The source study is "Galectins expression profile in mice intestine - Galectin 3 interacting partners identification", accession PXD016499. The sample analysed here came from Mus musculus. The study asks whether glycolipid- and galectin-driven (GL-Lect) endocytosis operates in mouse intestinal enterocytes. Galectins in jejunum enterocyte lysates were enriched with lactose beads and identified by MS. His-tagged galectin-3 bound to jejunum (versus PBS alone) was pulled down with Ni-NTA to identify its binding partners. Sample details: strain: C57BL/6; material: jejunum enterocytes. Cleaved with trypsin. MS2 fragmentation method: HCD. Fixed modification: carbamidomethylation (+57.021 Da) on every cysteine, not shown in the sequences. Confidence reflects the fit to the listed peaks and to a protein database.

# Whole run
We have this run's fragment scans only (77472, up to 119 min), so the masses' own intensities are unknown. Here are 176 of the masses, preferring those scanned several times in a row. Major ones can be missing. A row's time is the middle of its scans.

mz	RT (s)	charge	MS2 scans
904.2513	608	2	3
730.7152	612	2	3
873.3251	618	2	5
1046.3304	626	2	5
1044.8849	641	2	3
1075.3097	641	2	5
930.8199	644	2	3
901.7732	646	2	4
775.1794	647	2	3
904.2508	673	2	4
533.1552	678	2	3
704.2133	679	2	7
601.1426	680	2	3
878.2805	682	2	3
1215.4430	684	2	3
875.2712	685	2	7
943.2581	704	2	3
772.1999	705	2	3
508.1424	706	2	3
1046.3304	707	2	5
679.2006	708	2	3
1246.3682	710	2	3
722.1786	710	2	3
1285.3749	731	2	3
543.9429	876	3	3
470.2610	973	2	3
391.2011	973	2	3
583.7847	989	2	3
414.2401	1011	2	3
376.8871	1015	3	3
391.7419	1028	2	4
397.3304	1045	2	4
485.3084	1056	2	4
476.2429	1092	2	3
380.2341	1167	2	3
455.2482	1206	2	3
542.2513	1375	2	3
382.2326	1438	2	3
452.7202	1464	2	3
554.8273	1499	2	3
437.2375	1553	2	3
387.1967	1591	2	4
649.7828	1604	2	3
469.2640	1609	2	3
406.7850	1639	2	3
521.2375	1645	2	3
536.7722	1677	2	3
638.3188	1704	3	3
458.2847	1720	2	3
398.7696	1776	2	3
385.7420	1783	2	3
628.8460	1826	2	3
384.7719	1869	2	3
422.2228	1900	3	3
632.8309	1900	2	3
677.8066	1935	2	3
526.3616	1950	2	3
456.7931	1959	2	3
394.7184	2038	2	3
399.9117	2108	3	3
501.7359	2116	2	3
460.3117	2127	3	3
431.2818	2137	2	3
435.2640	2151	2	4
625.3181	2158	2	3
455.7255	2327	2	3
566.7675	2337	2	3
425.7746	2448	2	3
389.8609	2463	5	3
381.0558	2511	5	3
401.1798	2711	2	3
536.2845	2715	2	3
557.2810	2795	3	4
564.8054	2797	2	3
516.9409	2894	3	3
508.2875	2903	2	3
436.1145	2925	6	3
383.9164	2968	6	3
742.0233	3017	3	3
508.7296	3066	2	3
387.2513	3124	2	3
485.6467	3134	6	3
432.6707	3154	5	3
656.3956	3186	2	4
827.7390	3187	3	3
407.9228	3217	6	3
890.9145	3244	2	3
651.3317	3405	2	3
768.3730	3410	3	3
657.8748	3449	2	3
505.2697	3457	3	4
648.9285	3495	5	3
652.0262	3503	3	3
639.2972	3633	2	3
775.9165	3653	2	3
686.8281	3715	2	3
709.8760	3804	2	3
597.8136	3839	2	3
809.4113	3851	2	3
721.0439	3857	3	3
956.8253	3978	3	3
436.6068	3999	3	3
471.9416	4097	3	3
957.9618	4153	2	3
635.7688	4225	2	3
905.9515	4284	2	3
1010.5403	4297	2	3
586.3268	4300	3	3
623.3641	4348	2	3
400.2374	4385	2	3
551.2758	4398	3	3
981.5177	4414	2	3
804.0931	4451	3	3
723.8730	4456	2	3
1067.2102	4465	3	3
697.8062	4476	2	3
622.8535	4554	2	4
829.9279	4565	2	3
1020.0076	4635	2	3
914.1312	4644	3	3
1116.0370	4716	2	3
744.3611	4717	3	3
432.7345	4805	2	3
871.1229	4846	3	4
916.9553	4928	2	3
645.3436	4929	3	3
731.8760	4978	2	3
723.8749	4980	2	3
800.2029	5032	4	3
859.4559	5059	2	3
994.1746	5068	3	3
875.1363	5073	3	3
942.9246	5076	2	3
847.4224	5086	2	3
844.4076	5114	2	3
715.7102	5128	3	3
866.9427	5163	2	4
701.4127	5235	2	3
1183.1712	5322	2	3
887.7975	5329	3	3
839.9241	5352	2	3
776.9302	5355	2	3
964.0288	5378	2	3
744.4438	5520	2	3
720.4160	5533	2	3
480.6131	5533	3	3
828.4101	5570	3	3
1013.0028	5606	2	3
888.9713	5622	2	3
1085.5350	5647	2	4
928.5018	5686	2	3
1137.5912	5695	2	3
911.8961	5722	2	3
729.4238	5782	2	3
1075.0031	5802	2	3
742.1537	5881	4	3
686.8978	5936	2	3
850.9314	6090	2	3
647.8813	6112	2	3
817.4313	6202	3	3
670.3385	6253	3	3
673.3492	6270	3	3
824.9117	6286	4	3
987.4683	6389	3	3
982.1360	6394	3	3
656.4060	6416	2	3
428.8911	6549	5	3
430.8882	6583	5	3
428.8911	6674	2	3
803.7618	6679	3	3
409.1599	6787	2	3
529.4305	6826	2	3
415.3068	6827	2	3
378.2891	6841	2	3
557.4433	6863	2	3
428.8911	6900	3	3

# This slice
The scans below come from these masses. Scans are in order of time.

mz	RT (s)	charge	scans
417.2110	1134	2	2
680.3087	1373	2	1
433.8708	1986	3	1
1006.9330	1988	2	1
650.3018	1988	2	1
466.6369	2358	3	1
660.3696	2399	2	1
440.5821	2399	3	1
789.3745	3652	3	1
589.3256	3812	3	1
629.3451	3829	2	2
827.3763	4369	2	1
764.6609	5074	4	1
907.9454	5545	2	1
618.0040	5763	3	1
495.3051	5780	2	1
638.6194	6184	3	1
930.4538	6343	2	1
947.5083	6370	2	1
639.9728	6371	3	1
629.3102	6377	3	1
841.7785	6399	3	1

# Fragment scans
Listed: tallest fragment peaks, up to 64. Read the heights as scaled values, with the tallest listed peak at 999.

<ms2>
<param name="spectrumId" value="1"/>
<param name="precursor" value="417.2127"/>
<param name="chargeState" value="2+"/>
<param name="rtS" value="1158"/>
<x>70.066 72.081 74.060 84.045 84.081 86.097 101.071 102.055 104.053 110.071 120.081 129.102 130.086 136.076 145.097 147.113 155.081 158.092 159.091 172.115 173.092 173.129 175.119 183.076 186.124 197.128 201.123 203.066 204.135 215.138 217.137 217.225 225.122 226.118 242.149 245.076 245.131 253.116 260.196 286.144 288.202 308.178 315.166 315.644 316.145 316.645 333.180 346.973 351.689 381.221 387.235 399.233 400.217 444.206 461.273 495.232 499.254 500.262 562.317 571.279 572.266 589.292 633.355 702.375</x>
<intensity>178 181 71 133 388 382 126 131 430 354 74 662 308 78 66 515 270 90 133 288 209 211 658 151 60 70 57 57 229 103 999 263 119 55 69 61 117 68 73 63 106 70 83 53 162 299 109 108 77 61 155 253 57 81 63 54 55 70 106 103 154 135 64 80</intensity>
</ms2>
Identified fragments: 147.113 [y1] | 204.135 [y2] | 333.180 [y3] | 589.292 [y5] | 702.375 [y6] | 351.689 [y6^2+] | 245.131 [b2] | 129.102 [y1-H2O] | 130.086 [y1-NH3] | 186.124 [y2-H2O] | 315.166 [y3-H2O] | 316.145 [y3-NH3] | 444.206 [y4-NH3] | 571.279 [y5-H2O] | 572.266 [y5-NH3] | 286.144 [y5-H2O^2+] | 217.137 [a2] | 84.045 [immonium E-H2O] | 84.081 [immonium K-NH3] | 86.097 [immonium L/I] | 101.071 [immonium Q] | 102.055 [immonium E] | 104.053 [immonium M]
Potential peptides:
- MLQQEGK (99%)

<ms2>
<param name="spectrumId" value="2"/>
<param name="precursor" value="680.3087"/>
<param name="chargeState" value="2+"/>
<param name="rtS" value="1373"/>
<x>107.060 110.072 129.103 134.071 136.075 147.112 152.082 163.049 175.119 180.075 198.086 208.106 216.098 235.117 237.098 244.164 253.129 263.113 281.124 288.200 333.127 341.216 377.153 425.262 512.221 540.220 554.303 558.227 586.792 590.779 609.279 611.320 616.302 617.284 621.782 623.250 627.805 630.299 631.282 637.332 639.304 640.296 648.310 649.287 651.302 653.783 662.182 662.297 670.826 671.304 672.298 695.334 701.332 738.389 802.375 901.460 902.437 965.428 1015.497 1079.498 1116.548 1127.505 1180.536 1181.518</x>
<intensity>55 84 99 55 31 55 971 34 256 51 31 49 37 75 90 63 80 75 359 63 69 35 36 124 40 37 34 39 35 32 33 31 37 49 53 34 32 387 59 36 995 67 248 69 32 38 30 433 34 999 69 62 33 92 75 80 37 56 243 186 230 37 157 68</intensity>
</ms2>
Identified fragments: 175.119 [y1] | 288.200 [y2] | 425.262 [y3] | 554.303 [y4] | 701.332 [y5] | 802.375 [y6] | 1079.498 [y8] | 1180.536 [y9] | 590.779 [y9^2+] | 180.075 [b1] | 281.124 [b2] | 558.227 [b4] | 738.389 [y6-CH4SO] | 1015.497 [y8-CH4SO] | 263.113 [b2-H2O] | 377.153 [b3-H2O] | 540.220 [b4-H2O] | 152.082 [a1] | 253.129 [a2] | 648.310 [parent-CH4SO^2+] | 671.304 [parent-H2O^2+] | 198.086 [TN-H2O internal] | 216.098 [TN internal] | 110.072 [immonium H] | 136.075 [immonium Y]
Potential peptides:
- [+42.0106]-HTNYTM[+15.9949]EHIR (40%)
- [+42.0106]-HTNYTM[+15.9949]EHLR (40%)
- anything else (20%)
Leucine and isoleucine cannot be told apart here.

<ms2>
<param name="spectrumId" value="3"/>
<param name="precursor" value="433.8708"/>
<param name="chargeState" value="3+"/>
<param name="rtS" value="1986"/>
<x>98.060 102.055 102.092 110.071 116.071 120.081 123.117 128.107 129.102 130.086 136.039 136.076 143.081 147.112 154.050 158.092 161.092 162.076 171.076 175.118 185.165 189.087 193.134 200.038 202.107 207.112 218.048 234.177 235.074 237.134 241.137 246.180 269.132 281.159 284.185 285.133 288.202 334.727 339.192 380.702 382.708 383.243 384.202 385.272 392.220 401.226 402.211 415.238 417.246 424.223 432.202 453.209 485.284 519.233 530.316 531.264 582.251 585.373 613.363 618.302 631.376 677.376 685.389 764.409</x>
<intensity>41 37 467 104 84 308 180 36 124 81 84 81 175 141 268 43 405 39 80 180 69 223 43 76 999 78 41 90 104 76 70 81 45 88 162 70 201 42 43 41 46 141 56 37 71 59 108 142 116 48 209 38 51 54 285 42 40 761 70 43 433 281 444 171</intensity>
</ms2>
Identified fragments: 175.118 [y1] | 453.209 [y3] | 582.251 [y4] | 158.092 [y1-NH3] | 102.055 [immonium E] | 120.081 [immonium F] | 136.076 [immonium Y]
Potential peptides:
- ADRFVEEYDR (90%)

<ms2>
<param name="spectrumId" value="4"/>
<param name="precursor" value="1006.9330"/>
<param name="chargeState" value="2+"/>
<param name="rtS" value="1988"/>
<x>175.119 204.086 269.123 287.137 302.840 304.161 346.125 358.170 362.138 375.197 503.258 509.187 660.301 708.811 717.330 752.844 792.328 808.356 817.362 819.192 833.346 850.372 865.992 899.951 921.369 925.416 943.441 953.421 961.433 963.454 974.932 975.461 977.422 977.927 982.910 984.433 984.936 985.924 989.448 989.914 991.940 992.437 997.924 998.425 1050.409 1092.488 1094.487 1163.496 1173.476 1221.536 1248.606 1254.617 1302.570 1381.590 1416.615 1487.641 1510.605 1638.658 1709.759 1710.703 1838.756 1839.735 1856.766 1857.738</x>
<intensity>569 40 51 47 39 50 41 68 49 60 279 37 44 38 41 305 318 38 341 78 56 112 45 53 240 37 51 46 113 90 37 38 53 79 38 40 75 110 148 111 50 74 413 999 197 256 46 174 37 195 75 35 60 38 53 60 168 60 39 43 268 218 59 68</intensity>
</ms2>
Identified fragments: 175.119 [y1] | 304.161 [y2] | 375.197 [y3] | 503.258 [y4] | 792.328 [y6] | 921.369 [y7] | 1050.409 [y8] | 1163.496 [y9] | 660.301 [y10^2+] | 717.330 [y11^2+] | 752.844 [y12^2+] | 817.362 [y13^2+] | 925.416 [y15^2+] | 509.187 [b4] | 850.372 [b7] | 963.454 [b8] | 1092.488 [b9] | 1221.536 [b10] | 1510.605 [b12] | 1638.658 [b13] | 1838.756 [b15] | 287.137 [y2-NH3] | 358.170 [y3-NH3] | 1302.570 [y10-NH3] | 1416.615 [y11-NH3] | 708.811 [y11-NH3^2+] | 1487.641 [y12-NH3] | 808.356 [y13-H2O^2+] | 362.138 [b3-H2O] | 833.346 [b7-NH3] | 997.924 [parent-H2O^2+] | 998.425 [parent-NH3^2+] | 346.125 [SEE internal]
Potential peptides:
- YSEEANRIEECEQAER (99%)

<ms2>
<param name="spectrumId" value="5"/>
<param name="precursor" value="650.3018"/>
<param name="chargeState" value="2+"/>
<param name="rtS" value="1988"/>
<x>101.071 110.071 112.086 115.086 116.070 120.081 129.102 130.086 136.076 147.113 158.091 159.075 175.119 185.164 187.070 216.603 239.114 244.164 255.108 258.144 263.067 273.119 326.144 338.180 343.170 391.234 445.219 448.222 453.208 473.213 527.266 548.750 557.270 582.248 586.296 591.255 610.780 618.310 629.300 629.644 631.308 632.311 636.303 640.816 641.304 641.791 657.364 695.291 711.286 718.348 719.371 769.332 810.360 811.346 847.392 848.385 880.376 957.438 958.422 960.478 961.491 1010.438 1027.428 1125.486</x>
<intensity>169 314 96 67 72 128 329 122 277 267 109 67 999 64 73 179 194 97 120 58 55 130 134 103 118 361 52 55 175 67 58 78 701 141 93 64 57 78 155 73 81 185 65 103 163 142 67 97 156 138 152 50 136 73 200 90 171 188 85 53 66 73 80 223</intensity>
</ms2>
Same neutral mass as scan 3, at another charge and at about the same time. Shared peaks include that scan's y1, y3 and y4.
Identified fragments: 175.119 [y1] | 453.208 [y3] | 582.248 [y4] | 711.286 [y5] | 810.360 [y6] | 957.438 [y7] | 557.270 [y8^2+] | 187.070 [b2] | 343.170 [b3] | 718.348 [b6] | 847.392 [b7] | 1010.438 [b8] | 1125.486 [b9] | 158.091 [y1-NH3] | 273.119 [y2-NH3] | 548.750 [y8-NH3^2+] | 326.144 [b3-NH3] | 473.213 [b4-NH3] | 159.075 [a2] | 641.304 [parent-H2O^2+] | 641.791 [parent-NH3^2+] | 112.086 [immonium R-NH3] | 120.081 [immonium F] | 136.076 [immonium Y]
Potential peptides:
- ADRFVEEYDR (99%)

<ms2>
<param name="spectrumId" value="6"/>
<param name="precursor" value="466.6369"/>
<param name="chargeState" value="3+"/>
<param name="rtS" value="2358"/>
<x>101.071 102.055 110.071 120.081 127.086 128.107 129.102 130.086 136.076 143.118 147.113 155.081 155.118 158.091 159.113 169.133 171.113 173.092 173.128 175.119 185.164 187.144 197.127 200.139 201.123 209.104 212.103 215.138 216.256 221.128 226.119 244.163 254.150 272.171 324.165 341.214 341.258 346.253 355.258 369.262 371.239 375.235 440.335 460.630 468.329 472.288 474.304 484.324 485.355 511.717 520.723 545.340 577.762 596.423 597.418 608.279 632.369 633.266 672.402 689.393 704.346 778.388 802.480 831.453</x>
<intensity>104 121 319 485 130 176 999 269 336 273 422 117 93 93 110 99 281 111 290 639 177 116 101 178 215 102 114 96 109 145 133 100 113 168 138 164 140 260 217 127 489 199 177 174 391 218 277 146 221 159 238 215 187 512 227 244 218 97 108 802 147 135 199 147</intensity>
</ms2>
Identified fragments: 175.119 [y1] | 375.235 [y3] | 474.304 [y4] | 545.340 [y5] | 632.369 [y6] | 689.393 [y7] | 802.480 [y8] | 369.262 [b3] | 468.329 [b4] | 596.423 [b5] | 355.258 [b6^2+] | 158.091 [y1-NH3] | 127.086 [b2-NH3^2+] | 346.253 [b6-H2O^2+] | 440.335 [a4] | 460.630 [parent-H2O^3+]
Potential peptides:
- RIVVKLGSAVVTR (99%)

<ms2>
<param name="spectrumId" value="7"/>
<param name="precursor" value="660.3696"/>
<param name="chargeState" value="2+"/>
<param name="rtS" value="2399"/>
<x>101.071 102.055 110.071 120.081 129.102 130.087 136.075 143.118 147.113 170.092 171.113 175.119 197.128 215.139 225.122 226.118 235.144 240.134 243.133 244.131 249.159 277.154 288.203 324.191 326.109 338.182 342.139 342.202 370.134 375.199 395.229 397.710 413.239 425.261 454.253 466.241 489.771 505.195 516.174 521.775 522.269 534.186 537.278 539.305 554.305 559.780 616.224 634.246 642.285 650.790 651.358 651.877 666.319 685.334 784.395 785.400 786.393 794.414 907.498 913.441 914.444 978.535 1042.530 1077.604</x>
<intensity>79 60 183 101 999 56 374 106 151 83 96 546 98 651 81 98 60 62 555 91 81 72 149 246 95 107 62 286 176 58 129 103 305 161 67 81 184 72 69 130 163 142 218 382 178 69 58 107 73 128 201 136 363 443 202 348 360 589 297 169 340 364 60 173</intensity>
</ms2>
Identified fragments: 175.119 [y1] | 466.241 [y3] | 537.278 [y4] | 666.319 [y5] | 794.414 [y6] | 397.710 [y6^2+] | 907.498 [y7] | 454.253 [y7^2+] | 978.535 [y8] | 489.771 [y8^2+] | 1077.604 [y9] | 539.305 [y9^2+] | 243.133 [b2] | 342.202 [b3] | 413.239 [b4] | 225.122 [b2-H2O] | 324.191 [b3-H2O] | 395.229 [b4-H2O] | 102.055 [a1] | 215.139 [a2] | 651.358 [parent-H2O^2+] | 143.118 [VA-CO internal] | 171.113 [VA internal] | 101.071 [immonium Q] | 136.075 [immonium Y]
Potential peptides:
- EIVAIKEAYQR (99%)

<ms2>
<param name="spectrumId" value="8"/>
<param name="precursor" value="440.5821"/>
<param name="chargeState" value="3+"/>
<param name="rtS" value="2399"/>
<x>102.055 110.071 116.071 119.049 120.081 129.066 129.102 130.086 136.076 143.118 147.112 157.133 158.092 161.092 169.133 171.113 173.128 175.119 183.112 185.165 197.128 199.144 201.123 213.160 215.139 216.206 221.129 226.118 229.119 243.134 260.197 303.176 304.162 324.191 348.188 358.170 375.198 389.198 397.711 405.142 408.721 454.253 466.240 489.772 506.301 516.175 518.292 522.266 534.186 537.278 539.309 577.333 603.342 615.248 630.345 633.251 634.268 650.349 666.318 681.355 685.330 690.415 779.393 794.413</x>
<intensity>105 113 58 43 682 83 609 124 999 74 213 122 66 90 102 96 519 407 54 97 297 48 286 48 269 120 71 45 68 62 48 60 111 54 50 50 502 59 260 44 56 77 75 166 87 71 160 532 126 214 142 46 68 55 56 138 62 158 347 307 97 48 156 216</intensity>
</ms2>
Same neutral mass as scan 7, at another charge and at about the same time. The peaks in common include that scan's y3, y4, y5, y6, y6^2+, y7^2+, y8^2+ and y9^2+.
Identified fragments: 175.119 [y1] | 303.176 [y2] | 466.240 [y3] | 537.278 [y4] | 666.318 [y5] | 794.413 [y6] | 397.711 [y6^2+] | 454.253 [y7^2+] | 489.772 [y8^2+] | 539.309 [y9^2+] | 243.134 [b2] | 158.092 [y1-NH3] | 389.198 [y6-NH3^2+] | 324.191 [b3-H2O] | 102.055 [a1] | 215.139 [a2] | 136.076 [immonium Y]
Potential peptides:
- EIVAIKEAYQR (99%)

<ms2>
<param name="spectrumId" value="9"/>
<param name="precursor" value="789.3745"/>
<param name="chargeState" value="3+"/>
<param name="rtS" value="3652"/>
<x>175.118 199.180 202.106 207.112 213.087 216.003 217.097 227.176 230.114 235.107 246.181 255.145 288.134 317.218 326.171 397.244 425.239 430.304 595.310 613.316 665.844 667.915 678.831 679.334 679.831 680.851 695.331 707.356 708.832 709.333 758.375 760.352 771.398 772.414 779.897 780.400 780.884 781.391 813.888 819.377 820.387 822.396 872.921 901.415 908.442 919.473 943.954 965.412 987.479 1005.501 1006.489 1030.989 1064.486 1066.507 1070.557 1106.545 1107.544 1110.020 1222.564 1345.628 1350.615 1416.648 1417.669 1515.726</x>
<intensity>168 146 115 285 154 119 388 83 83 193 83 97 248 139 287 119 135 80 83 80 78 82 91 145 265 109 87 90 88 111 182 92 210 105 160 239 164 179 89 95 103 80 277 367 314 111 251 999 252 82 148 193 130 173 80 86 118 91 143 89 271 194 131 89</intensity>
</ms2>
Identified fragments: 246.181 [y2] | 317.218 [y3] | 430.304 [y4] | 1070.557 [y9] | 1345.628 [y11] | 1416.648 [y12] | 708.832 [y12^2+] | 1515.726 [y13] | 758.375 [y13^2+] | 822.396 [y14^2+] | 872.921 [y15^2+] | 908.442 [y16^2+] | 943.954 [y17^2+] | 987.479 [y18^2+] | 1030.989 [y19^2+] | 1066.507 [y20^2+] | 1110.020 [y21^2+] | 235.107 [b2] | 813.888 [y14-NH3^2+] | 217.097 [b2-H2O] | 288.134 [b3-H2O] | 207.112 [a2] | 230.114 [SAA internal] | 709.333 [y12^2+ isotope]
Potential peptides:
- FSASSAATQVACDHCLTEIAVK (99%)

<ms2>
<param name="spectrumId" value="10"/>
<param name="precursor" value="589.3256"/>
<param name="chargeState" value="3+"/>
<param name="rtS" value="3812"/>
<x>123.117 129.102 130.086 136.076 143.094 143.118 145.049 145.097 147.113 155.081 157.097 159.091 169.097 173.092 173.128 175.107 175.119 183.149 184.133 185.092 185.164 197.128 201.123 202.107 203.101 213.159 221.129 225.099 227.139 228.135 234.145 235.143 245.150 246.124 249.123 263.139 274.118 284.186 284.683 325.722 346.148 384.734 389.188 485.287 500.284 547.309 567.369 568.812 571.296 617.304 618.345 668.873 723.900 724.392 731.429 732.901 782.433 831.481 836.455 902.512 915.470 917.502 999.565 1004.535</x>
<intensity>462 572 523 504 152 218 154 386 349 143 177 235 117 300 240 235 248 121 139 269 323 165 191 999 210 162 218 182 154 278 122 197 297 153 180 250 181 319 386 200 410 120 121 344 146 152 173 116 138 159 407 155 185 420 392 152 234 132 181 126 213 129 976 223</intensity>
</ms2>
Identified fragments: 175.119 [y1] | 831.481 [y7] | 902.512 [y8] | 999.565 [y9] | 500.284 [y9^2+] | 568.812 [y10^2+] | 668.873 [y12^2+] | 732.901 [y13^2+] | 782.433 [y14^2+] | 203.101 [b2] | 723.900 [y13-H2O^2+] | 724.392 [y13-NH3^2+] | 185.092 [b2-H2O] | 175.107 [a2]
Potential peptides:
- TTVQLSHPAAMELVLR (99%)
Another precursor seems to contribute: TASWLAAELSK [z=2] - 147.113 [y1] | 173.092 [b2] | 234.145 [y2] | 547.309 [y5] | 618.345 [y6] | 731.429 [y7] | 917.502 [y8] | 1004.535 [y9]

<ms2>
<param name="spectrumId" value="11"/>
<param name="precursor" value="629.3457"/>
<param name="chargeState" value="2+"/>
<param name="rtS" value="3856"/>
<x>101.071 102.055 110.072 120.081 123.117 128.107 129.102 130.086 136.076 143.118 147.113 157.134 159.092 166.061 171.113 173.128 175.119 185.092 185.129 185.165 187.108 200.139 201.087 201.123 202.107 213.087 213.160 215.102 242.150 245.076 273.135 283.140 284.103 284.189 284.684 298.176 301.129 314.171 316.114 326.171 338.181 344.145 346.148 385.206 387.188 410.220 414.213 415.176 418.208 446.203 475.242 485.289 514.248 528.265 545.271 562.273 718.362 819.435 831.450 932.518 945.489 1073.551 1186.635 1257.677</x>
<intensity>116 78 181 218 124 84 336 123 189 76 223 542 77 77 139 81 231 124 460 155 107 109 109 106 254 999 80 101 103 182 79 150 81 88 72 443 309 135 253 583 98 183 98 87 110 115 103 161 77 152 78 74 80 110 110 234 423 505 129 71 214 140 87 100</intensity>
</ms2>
Identified fragments: 175.119 [y1] | 338.181 [y2] | 475.242 [y3] | 562.273 [y4] | 718.362 [y6] | 831.450 [y7] | 945.489 [y8] | 1073.551 [y9] | 1186.635 [y10] | 185.129 [b2] | 157.134 [a2] | 1257.677 [parent] | 101.071 [immonium Q] | 110.072 [immonium H] | 136.076 [immonium Y]
Potential peptides:
- ALQNLGVSHYR (90%)

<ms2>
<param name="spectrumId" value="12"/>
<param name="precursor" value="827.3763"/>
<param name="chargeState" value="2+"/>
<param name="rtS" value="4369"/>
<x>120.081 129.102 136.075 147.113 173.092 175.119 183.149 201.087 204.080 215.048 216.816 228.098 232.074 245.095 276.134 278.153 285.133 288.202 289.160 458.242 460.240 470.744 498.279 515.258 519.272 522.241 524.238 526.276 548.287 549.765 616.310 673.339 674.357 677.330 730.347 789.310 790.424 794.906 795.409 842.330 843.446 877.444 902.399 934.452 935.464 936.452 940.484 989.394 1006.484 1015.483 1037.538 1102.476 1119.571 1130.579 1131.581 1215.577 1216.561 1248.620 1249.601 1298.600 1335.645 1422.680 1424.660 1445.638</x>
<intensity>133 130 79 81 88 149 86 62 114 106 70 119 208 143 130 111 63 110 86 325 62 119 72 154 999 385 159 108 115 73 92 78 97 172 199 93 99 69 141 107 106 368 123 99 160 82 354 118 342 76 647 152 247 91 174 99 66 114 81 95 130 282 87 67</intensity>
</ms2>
Identified fragments: 175.119 [y1] | 288.202 [y2] | 548.287 [y4] | 677.330 [y5] | 790.424 [y6] | 877.444 [y7] | 1006.484 [y8] | 1119.571 [y9] | 1248.620 [y10] | 1335.645 [y11] | 1422.680 [y12] | 232.074 [b2] | 204.080 [a2]
Potential peptides:
- ACSSELESLEMELR (99%)
Another precursor seems to contribute: FAGLHFFNPVPM[+15.9949]MK [z=2] - 147.113 [y1] | 276.134 [b3] | 278.153 [y2] | 522.241 [y4] | 526.276 [b5] | 934.452 [b8] | 1130.579 [b10]

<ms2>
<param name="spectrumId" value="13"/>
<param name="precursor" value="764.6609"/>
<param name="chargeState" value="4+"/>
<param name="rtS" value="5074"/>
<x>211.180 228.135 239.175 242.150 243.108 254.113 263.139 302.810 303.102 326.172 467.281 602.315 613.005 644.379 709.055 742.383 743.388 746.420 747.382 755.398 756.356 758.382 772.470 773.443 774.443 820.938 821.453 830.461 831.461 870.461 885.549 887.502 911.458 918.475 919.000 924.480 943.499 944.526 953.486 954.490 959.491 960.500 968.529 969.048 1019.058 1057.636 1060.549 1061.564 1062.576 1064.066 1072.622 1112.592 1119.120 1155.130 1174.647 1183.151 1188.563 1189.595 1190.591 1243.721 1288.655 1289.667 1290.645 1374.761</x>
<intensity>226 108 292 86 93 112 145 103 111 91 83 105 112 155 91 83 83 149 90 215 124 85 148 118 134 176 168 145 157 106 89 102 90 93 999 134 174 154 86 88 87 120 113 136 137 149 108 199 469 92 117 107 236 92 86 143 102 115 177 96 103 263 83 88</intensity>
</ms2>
Identified fragments: 644.379 [y5] | 772.470 [y6] | 885.549 [y7] | 1243.721 [y11] | 1374.761 [y12] | 820.938 [y14^2+] | 870.461 [y15^2+] | 919.000 [y16^2+] | 613.005 [y16^3+] | 968.529 [y17^2+] | 1019.058 [y18^2+] | 1062.576 [y19^2+] | 1119.120 [y20^2+] | 746.420 [y20^3+] | 1183.151 [y22^2+] | 918.475 [b27^3+] | 1174.647 [y22-NH3^2+] | 242.150 [AIG internal] | 243.108 [NGA internal]
Potential peptides:
- TAIGSFNGALSTVPVHEMGTTVIKEVLQR (99%)

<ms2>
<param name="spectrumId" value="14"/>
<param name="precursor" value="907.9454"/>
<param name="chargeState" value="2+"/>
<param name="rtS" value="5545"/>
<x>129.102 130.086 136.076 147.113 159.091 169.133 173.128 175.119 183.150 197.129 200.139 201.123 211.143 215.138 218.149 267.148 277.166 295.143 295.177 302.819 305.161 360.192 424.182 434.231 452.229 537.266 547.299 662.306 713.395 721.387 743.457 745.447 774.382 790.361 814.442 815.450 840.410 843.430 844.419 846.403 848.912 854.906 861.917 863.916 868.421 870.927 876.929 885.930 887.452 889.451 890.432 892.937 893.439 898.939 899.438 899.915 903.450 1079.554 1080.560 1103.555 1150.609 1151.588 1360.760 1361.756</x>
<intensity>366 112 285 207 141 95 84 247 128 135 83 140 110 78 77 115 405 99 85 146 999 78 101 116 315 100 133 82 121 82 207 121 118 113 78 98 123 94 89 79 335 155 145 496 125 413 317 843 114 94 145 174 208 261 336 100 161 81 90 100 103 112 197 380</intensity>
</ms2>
Identified fragments: none
Potential peptides: unknown

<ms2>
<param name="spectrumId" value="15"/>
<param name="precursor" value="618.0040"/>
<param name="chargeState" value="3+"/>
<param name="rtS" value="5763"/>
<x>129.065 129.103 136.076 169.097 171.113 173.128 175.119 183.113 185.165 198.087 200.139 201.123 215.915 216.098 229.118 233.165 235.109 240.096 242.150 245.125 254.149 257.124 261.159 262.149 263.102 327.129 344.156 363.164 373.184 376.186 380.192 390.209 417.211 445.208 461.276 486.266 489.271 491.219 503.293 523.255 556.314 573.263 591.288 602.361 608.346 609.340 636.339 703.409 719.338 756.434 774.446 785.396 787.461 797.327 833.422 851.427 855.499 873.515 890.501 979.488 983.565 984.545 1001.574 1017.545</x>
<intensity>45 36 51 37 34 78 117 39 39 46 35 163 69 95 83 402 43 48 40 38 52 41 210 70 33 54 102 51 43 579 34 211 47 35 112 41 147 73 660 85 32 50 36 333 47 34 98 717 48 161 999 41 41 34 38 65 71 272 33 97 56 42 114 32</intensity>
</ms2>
Identified fragments: 175.119 [y1] | 262.149 [y2] | 390.209 [y3] | 503.293 [y4] | 602.361 [y5] | 703.409 [y6] | 774.446 [y7] | 873.515 [y8] | 1001.574 [y9] | 261.159 [b2] | 376.186 [b3] | 489.271 [b4] | 636.339 [b5] | 851.427 [b7] | 979.488 [b8] | 245.125 [y2-NH3] | 373.184 [y3-NH3] | 486.266 [y4-NH3] | 756.434 [y7-H2O] | 855.499 [y8-H2O] | 983.565 [y9-H2O] | 984.545 [y9-NH3] | 556.314 [y10-H2O^2+] | 833.422 [b7-H2O] | 233.165 [a2] | 461.276 [a4] | 608.346 [a5] | 171.113 [VA internal] | 173.128 [TV-CO internal] | 183.113 [TV-H2O internal] | 198.087 [SQ-H2O internal] | 201.123 [TV internal] | 216.098 [SQ internal] | 229.118 [DI internal] | 235.109 [FS internal] | 242.150 [IQ internal] | 257.124 [QQ internal] | 263.102 [FD internal] | 344.156 [SQQ internal] | 363.164 [FSQ internal] | 523.255 [FDIF internal]
Potential peptides:
- LFDIFSQQVATVIQSR (99%)

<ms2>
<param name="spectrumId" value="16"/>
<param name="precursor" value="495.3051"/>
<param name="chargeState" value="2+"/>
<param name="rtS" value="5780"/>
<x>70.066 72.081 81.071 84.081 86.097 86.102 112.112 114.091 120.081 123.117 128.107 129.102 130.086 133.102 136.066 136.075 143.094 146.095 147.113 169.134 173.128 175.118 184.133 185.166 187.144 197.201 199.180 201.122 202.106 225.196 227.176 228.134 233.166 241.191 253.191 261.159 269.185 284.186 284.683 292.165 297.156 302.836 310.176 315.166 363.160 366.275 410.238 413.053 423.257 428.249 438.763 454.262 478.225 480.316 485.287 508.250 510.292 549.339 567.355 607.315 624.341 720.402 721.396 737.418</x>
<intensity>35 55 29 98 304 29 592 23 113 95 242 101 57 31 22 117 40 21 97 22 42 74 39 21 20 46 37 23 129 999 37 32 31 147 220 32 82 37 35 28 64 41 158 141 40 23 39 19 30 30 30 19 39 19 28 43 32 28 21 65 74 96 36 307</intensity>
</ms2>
Identified fragments: 147.113 [y1] | 310.176 [y2] | 423.257 [y3] | 510.292 [y4] | 624.341 [y5] | 737.418 [y6] | 253.191 [b2] | 366.275 [b3] | 480.316 [b4] | 567.355 [b5] | 129.102 [y1-H2O] | 130.086 [y1-NH3] | 292.165 [y2-H2O] | 549.339 [b5-H2O] | 112.112 [a1] | 225.196 [a2] | 173.128 [SL-CO internal] | 199.180 [II-CO internal] | 201.122 [SL internal] | 227.176 [II internal] | 228.134 [IN internal] | 297.156 [INS-H2O internal] | 315.166 [INS internal] | 428.249 [IINS internal] | 84.081 [immonium K-NH3] | 86.097 [immonium L/I] | 136.075 [immonium Y]
Potential peptides:
- [+26.0157]-LIINSLYK (80%)
- anything else (20%)

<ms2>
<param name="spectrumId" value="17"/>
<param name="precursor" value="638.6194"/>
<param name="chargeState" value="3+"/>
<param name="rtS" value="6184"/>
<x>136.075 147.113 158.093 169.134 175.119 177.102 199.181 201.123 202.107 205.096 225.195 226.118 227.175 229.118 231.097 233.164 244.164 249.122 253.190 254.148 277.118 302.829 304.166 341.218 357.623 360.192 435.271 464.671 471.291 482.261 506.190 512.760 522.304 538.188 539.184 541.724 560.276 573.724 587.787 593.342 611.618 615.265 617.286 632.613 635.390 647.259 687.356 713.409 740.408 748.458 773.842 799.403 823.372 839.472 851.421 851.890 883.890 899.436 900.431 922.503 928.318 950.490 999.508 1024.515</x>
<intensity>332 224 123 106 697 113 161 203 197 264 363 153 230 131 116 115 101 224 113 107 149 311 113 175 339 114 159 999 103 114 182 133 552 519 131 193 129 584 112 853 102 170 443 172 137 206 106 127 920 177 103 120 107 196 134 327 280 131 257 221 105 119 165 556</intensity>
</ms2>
Identified fragments: 175.119 [y1] | 435.271 [y3] | 522.304 [y4] | 593.342 [y5] | 740.408 [y6] | 839.472 [y7] | 883.890 [y15^2+] | 205.096 [b2] | 304.166 [b3] | 158.093 [y1-NH3] | 851.890 [y15-CH4SO^2+] | 177.102 [a2] | 617.286 [parent-CH4SO^3+] | 632.613 [parent-H2O^3+]
Potential peptides:
- FGVEQDVDM[+15.9949]VFASFIR + a calcium ion in place of two protons (+37.947 Da) (site open) (90%)

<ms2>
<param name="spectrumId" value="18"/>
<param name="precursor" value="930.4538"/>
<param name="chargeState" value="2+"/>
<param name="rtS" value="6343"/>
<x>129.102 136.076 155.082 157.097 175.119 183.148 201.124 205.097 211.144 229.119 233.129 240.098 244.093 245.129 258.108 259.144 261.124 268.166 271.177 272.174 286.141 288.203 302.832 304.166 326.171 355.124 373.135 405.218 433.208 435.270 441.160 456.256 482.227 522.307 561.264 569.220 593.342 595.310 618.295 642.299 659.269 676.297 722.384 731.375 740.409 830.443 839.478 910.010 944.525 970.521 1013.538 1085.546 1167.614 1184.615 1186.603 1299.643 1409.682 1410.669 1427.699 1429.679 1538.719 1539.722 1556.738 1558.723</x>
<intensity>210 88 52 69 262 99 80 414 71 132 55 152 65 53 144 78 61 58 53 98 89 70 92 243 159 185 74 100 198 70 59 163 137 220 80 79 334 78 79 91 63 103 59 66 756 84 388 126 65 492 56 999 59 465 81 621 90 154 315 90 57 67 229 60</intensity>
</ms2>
Compared with scan 17, the neutral mass is about 53.94 Da lighter. Recurring here: that scan's b2, b3, y1, y3, y4, y5, y6 and y7.
Identified fragments: 175.119 [y1] | 288.203 [y2] | 435.270 [y3] | 522.307 [y4] | 593.342 [y5] | 740.409 [y6] | 839.478 [y7] | 970.521 [y8] | 1085.546 [y9] | 1184.615 [y10] | 1299.643 [y11] | 1427.699 [y12] | 1556.738 [y13] | 205.097 [b2] | 304.166 [b3] | 433.208 [b4] | 561.264 [b5] | 676.297 [b6] | 271.177 [y2-NH3] | 1409.682 [y12-H2O] | 1410.669 [y12-NH3] | 1538.719 [y13-H2O] | 1539.722 [y13-NH3] | 659.269 [b6-NH3] | 129.102 [GV-CO internal] | 157.097 [GV internal] | 201.124 [VE-CO internal] | 229.119 [VE internal] | 240.098 [EQ-H2O internal] | 244.093 [QD internal] | 258.108 [EQ internal] | 286.141 [GVE internal] | 355.124 [EQD-H2O internal] | 373.135 [EQD internal]
Potential peptides:
- FGVEQDVDMVFASFIR (99%)

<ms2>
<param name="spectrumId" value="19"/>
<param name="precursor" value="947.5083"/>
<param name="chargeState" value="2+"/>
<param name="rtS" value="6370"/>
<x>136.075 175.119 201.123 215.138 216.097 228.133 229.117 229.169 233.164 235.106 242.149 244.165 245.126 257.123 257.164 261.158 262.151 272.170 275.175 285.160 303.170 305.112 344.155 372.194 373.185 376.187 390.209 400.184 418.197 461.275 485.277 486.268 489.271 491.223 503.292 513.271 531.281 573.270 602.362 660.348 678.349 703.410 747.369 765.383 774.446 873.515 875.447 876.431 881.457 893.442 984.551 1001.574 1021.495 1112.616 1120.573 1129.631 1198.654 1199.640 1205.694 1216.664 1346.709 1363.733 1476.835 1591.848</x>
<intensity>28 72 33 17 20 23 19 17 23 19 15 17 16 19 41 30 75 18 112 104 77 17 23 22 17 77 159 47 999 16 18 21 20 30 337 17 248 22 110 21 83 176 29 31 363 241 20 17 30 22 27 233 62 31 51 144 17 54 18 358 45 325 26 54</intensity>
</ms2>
Relative to scan 15, this peptide measures about 42.01 Da heavier. Recurring here: that scan's y2, y3, y4, y5, y6, y7, y8 and y9. Shifted by that mass: that scan's b2 to 303.170, b3 to 418.197, b4 to 531.281, b5 to 678.349, b7 to 893.442.
Identified fragments: 175.119 [y1] | 262.151 [y2] | 390.209 [y3] | 503.292 [y4] | 602.362 [y5] | 703.410 [y6] | 774.446 [y7] | 873.515 [y8] | 1001.574 [y9] | 1129.631 [y10] | 1216.664 [y11] | 1363.733 [y12] | 1591.848 [y14] | 303.170 [b2] | 418.197 [b3] | 531.281 [b4] | 678.349 [b5] | 765.383 [b6] | 893.442 [b7] | 1021.495 [b8] | 1120.573 [b9] | 245.126 [y2-NH3] | 373.185 [y3-NH3] | 486.268 [y4-NH3] | 984.551 [y9-NH3] | 1198.654 [y11-H2O] | 1199.640 [y11-NH3] | 1346.709 [y12-NH3] | 285.160 [b2-H2O] | 400.184 [b3-H2O] | 513.271 [b4-H2O] | 747.369 [b6-H2O] | 275.175 [a2] | 201.123 [TV internal] | 216.097 [SQ internal] | 228.133 [QV internal] | 229.117 [DI internal] | 233.164 [IF-CO internal] | 235.106 [FS internal] | 242.149 [IQ internal] | 257.123 [QQ internal] | 261.158 [IF internal] | 344.155 [SQQ internal] | 376.187 [FDI internal] | 491.223 [FSQQ internal]
Potential peptides:
- [+42.0106]-LFDIFSQQVATVIQSR (60%)
- anything else (40%)

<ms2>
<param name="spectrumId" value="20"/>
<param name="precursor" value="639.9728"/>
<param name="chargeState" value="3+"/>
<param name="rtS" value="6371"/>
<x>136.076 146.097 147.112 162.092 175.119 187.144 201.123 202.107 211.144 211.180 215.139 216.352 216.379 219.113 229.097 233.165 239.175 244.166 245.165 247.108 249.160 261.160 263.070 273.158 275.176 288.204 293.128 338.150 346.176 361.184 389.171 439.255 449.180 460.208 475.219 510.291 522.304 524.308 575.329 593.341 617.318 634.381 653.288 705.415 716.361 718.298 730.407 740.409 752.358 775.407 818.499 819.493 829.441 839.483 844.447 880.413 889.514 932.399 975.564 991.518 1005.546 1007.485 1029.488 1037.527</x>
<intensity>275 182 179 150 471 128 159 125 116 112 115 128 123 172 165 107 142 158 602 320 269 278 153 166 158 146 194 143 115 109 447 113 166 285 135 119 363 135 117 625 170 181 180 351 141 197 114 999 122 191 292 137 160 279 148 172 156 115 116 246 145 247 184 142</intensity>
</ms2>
Compared with scan 17, this peptide measures about 4.06 Da heavier. The peaks in common include scan 17's y1, y4, y5, y6 and y7.
Identified fragments: 175.119 [y1] | 288.204 [y2] | 522.304 [y4] | 593.341 [y5] | 740.409 [y6] | 839.483 [y7] | 247.108 [b2] | 346.176 [b3] | 475.219 [b4] | 718.298 [b6] | 932.399 [b8] | 575.329 [y5-H2O] | 229.097 [b2-H2O] | 162.092 [a1] | 219.113 [a2]
Potential peptides:
- [+42.0106]-FGVEQDVDM[+15.9949]VFASFIR (85%)
- anything else (15%)

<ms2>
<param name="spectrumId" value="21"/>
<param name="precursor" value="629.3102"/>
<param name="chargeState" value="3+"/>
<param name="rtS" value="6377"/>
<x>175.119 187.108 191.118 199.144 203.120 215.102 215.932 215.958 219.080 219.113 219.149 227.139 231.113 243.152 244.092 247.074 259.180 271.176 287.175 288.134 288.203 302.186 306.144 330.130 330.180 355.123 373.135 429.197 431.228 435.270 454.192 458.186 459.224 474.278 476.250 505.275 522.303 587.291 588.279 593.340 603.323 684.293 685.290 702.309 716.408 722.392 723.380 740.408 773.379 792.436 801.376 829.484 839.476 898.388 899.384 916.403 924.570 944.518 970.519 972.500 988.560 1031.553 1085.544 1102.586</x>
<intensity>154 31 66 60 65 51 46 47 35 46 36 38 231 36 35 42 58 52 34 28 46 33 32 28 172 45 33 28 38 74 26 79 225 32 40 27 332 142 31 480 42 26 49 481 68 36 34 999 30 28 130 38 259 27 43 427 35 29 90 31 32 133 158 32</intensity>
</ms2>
Relative to scan 18, the neutral mass is about 26.02 Da heavier. Shared peaks include scan 18's y2, y3, y4, y5, y6, y7, y8 and y9. Shifted by that mass: scan 18's b2 to 231.113, b3 to 330.180, b4 to 459.224, b6 to 702.309.
Identified fragments: 175.119 [y1] | 288.203 [y2] | 435.270 [y3] | 522.303 [y4] | 593.340 [y5] | 740.408 [y6] | 839.476 [y7] | 970.519 [y8] | 1085.544 [y9] | 231.113 [b2] | 330.180 [b3] | 459.224 [b4] | 702.309 [b6] | 801.376 [b7] | 916.403 [b8] | 271.176 [y2-NH3] | 505.275 [y4-NH3] | 722.392 [y6-H2O] | 723.380 [y6-NH3] | 684.293 [b6-H2O] | 898.388 [b8-H2O] | 899.384 [b8-NH3] | 203.120 [a2] | 302.186 [a3] | 431.228 [a4] | 773.379 [a7] | 187.108 [DV-CO internal] | 191.118 [FA-CO internal] | 215.102 [DV internal] | 219.080 [DM-CO internal] | 219.113 [FA internal] | 244.092 [QD internal] | 247.074 [DM internal] | 288.134 [FAS-H2O internal] | 306.144 [FAS internal] | 330.130 [DVD internal] | 355.123 [EQD-H2O internal] | 373.135 [EQD internal] | 458.186 [QDVD internal]
Potential peptides:
- [+26.0157]-FGVEQDVDMVFASFIR (90%)

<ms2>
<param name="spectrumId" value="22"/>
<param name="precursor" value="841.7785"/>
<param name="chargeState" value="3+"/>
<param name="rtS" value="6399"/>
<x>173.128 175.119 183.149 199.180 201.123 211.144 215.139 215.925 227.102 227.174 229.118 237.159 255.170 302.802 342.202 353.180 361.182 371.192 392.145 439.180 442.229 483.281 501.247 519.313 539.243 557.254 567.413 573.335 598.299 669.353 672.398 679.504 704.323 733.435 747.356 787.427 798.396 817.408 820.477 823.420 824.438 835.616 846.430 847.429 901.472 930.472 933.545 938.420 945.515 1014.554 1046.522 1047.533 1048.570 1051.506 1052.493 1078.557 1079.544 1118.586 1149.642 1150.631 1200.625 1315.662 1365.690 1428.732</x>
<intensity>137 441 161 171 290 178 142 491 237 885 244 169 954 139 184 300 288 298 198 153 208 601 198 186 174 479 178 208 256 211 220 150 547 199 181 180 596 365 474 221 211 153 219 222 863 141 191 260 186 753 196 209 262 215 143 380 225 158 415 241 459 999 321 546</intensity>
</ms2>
Identified fragments: 519.313 [y5] | 733.435 [y7] | 820.477 [y8] | 1149.642 [y11] | 1365.690 [y13] | 371.192 [b4] | 442.229 [b5] | 557.254 [b6] | 704.323 [b7] | 817.408 [b8] | 201.123 [y4-NH3^2+] | 353.180 [b4-H2O] | 539.243 [b6-H2O] | 342.202 [LLD internal]
Potential peptides:
- [+42.0106]-LGSAADFLLDISETDLSTLTASIK (85%)
- anything else (15%)

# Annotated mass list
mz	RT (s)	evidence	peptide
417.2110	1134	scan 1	MLQQEGK
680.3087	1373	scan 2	[+42.0106]-HTNYTM[+15.9949]EHIR (only a guess)
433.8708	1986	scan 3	ADRFVEEYDR
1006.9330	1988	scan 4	YSEEANRIEECEQAER
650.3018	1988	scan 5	ADRFVEEYDR
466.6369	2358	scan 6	RIVVKLGSAVVTR
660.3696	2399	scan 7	EIVAIKEAYQR
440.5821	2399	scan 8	EIVAIKEAYQR
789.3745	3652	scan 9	FSASSAATQVACDHCLTEIAVK
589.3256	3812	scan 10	TTVQLSHPAAMELVLR
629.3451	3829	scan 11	ALQNLGVSHYR
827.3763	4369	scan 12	ACSSELESLEMELR
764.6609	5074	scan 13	TAIGSFNGALSTVPVHEMGTTVIKEVLQR
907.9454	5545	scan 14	unknown
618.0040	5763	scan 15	LFDIFSQQVATVIQSR
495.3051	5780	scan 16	[+26.0157]-LIINSLYK (uncertain)
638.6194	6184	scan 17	FGVEQDVDM[+15.9949]VFASFIR, carrying a calcium ion in place of two protons (+37.947 Da) at an undetermined site
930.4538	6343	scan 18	FGVEQDVDMVFASFIR
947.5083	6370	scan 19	[+42.0106]-LFDIFSQQVATVIQSR (uncertain)
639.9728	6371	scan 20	[+42.0106]-FGVEQDVDM[+15.9949]VFASFIR
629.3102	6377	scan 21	[+26.0157]-FGVEQDVDMVFASFIR
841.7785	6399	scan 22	[+42.0106]-LGSAADFLLDISETDLSTLTASIK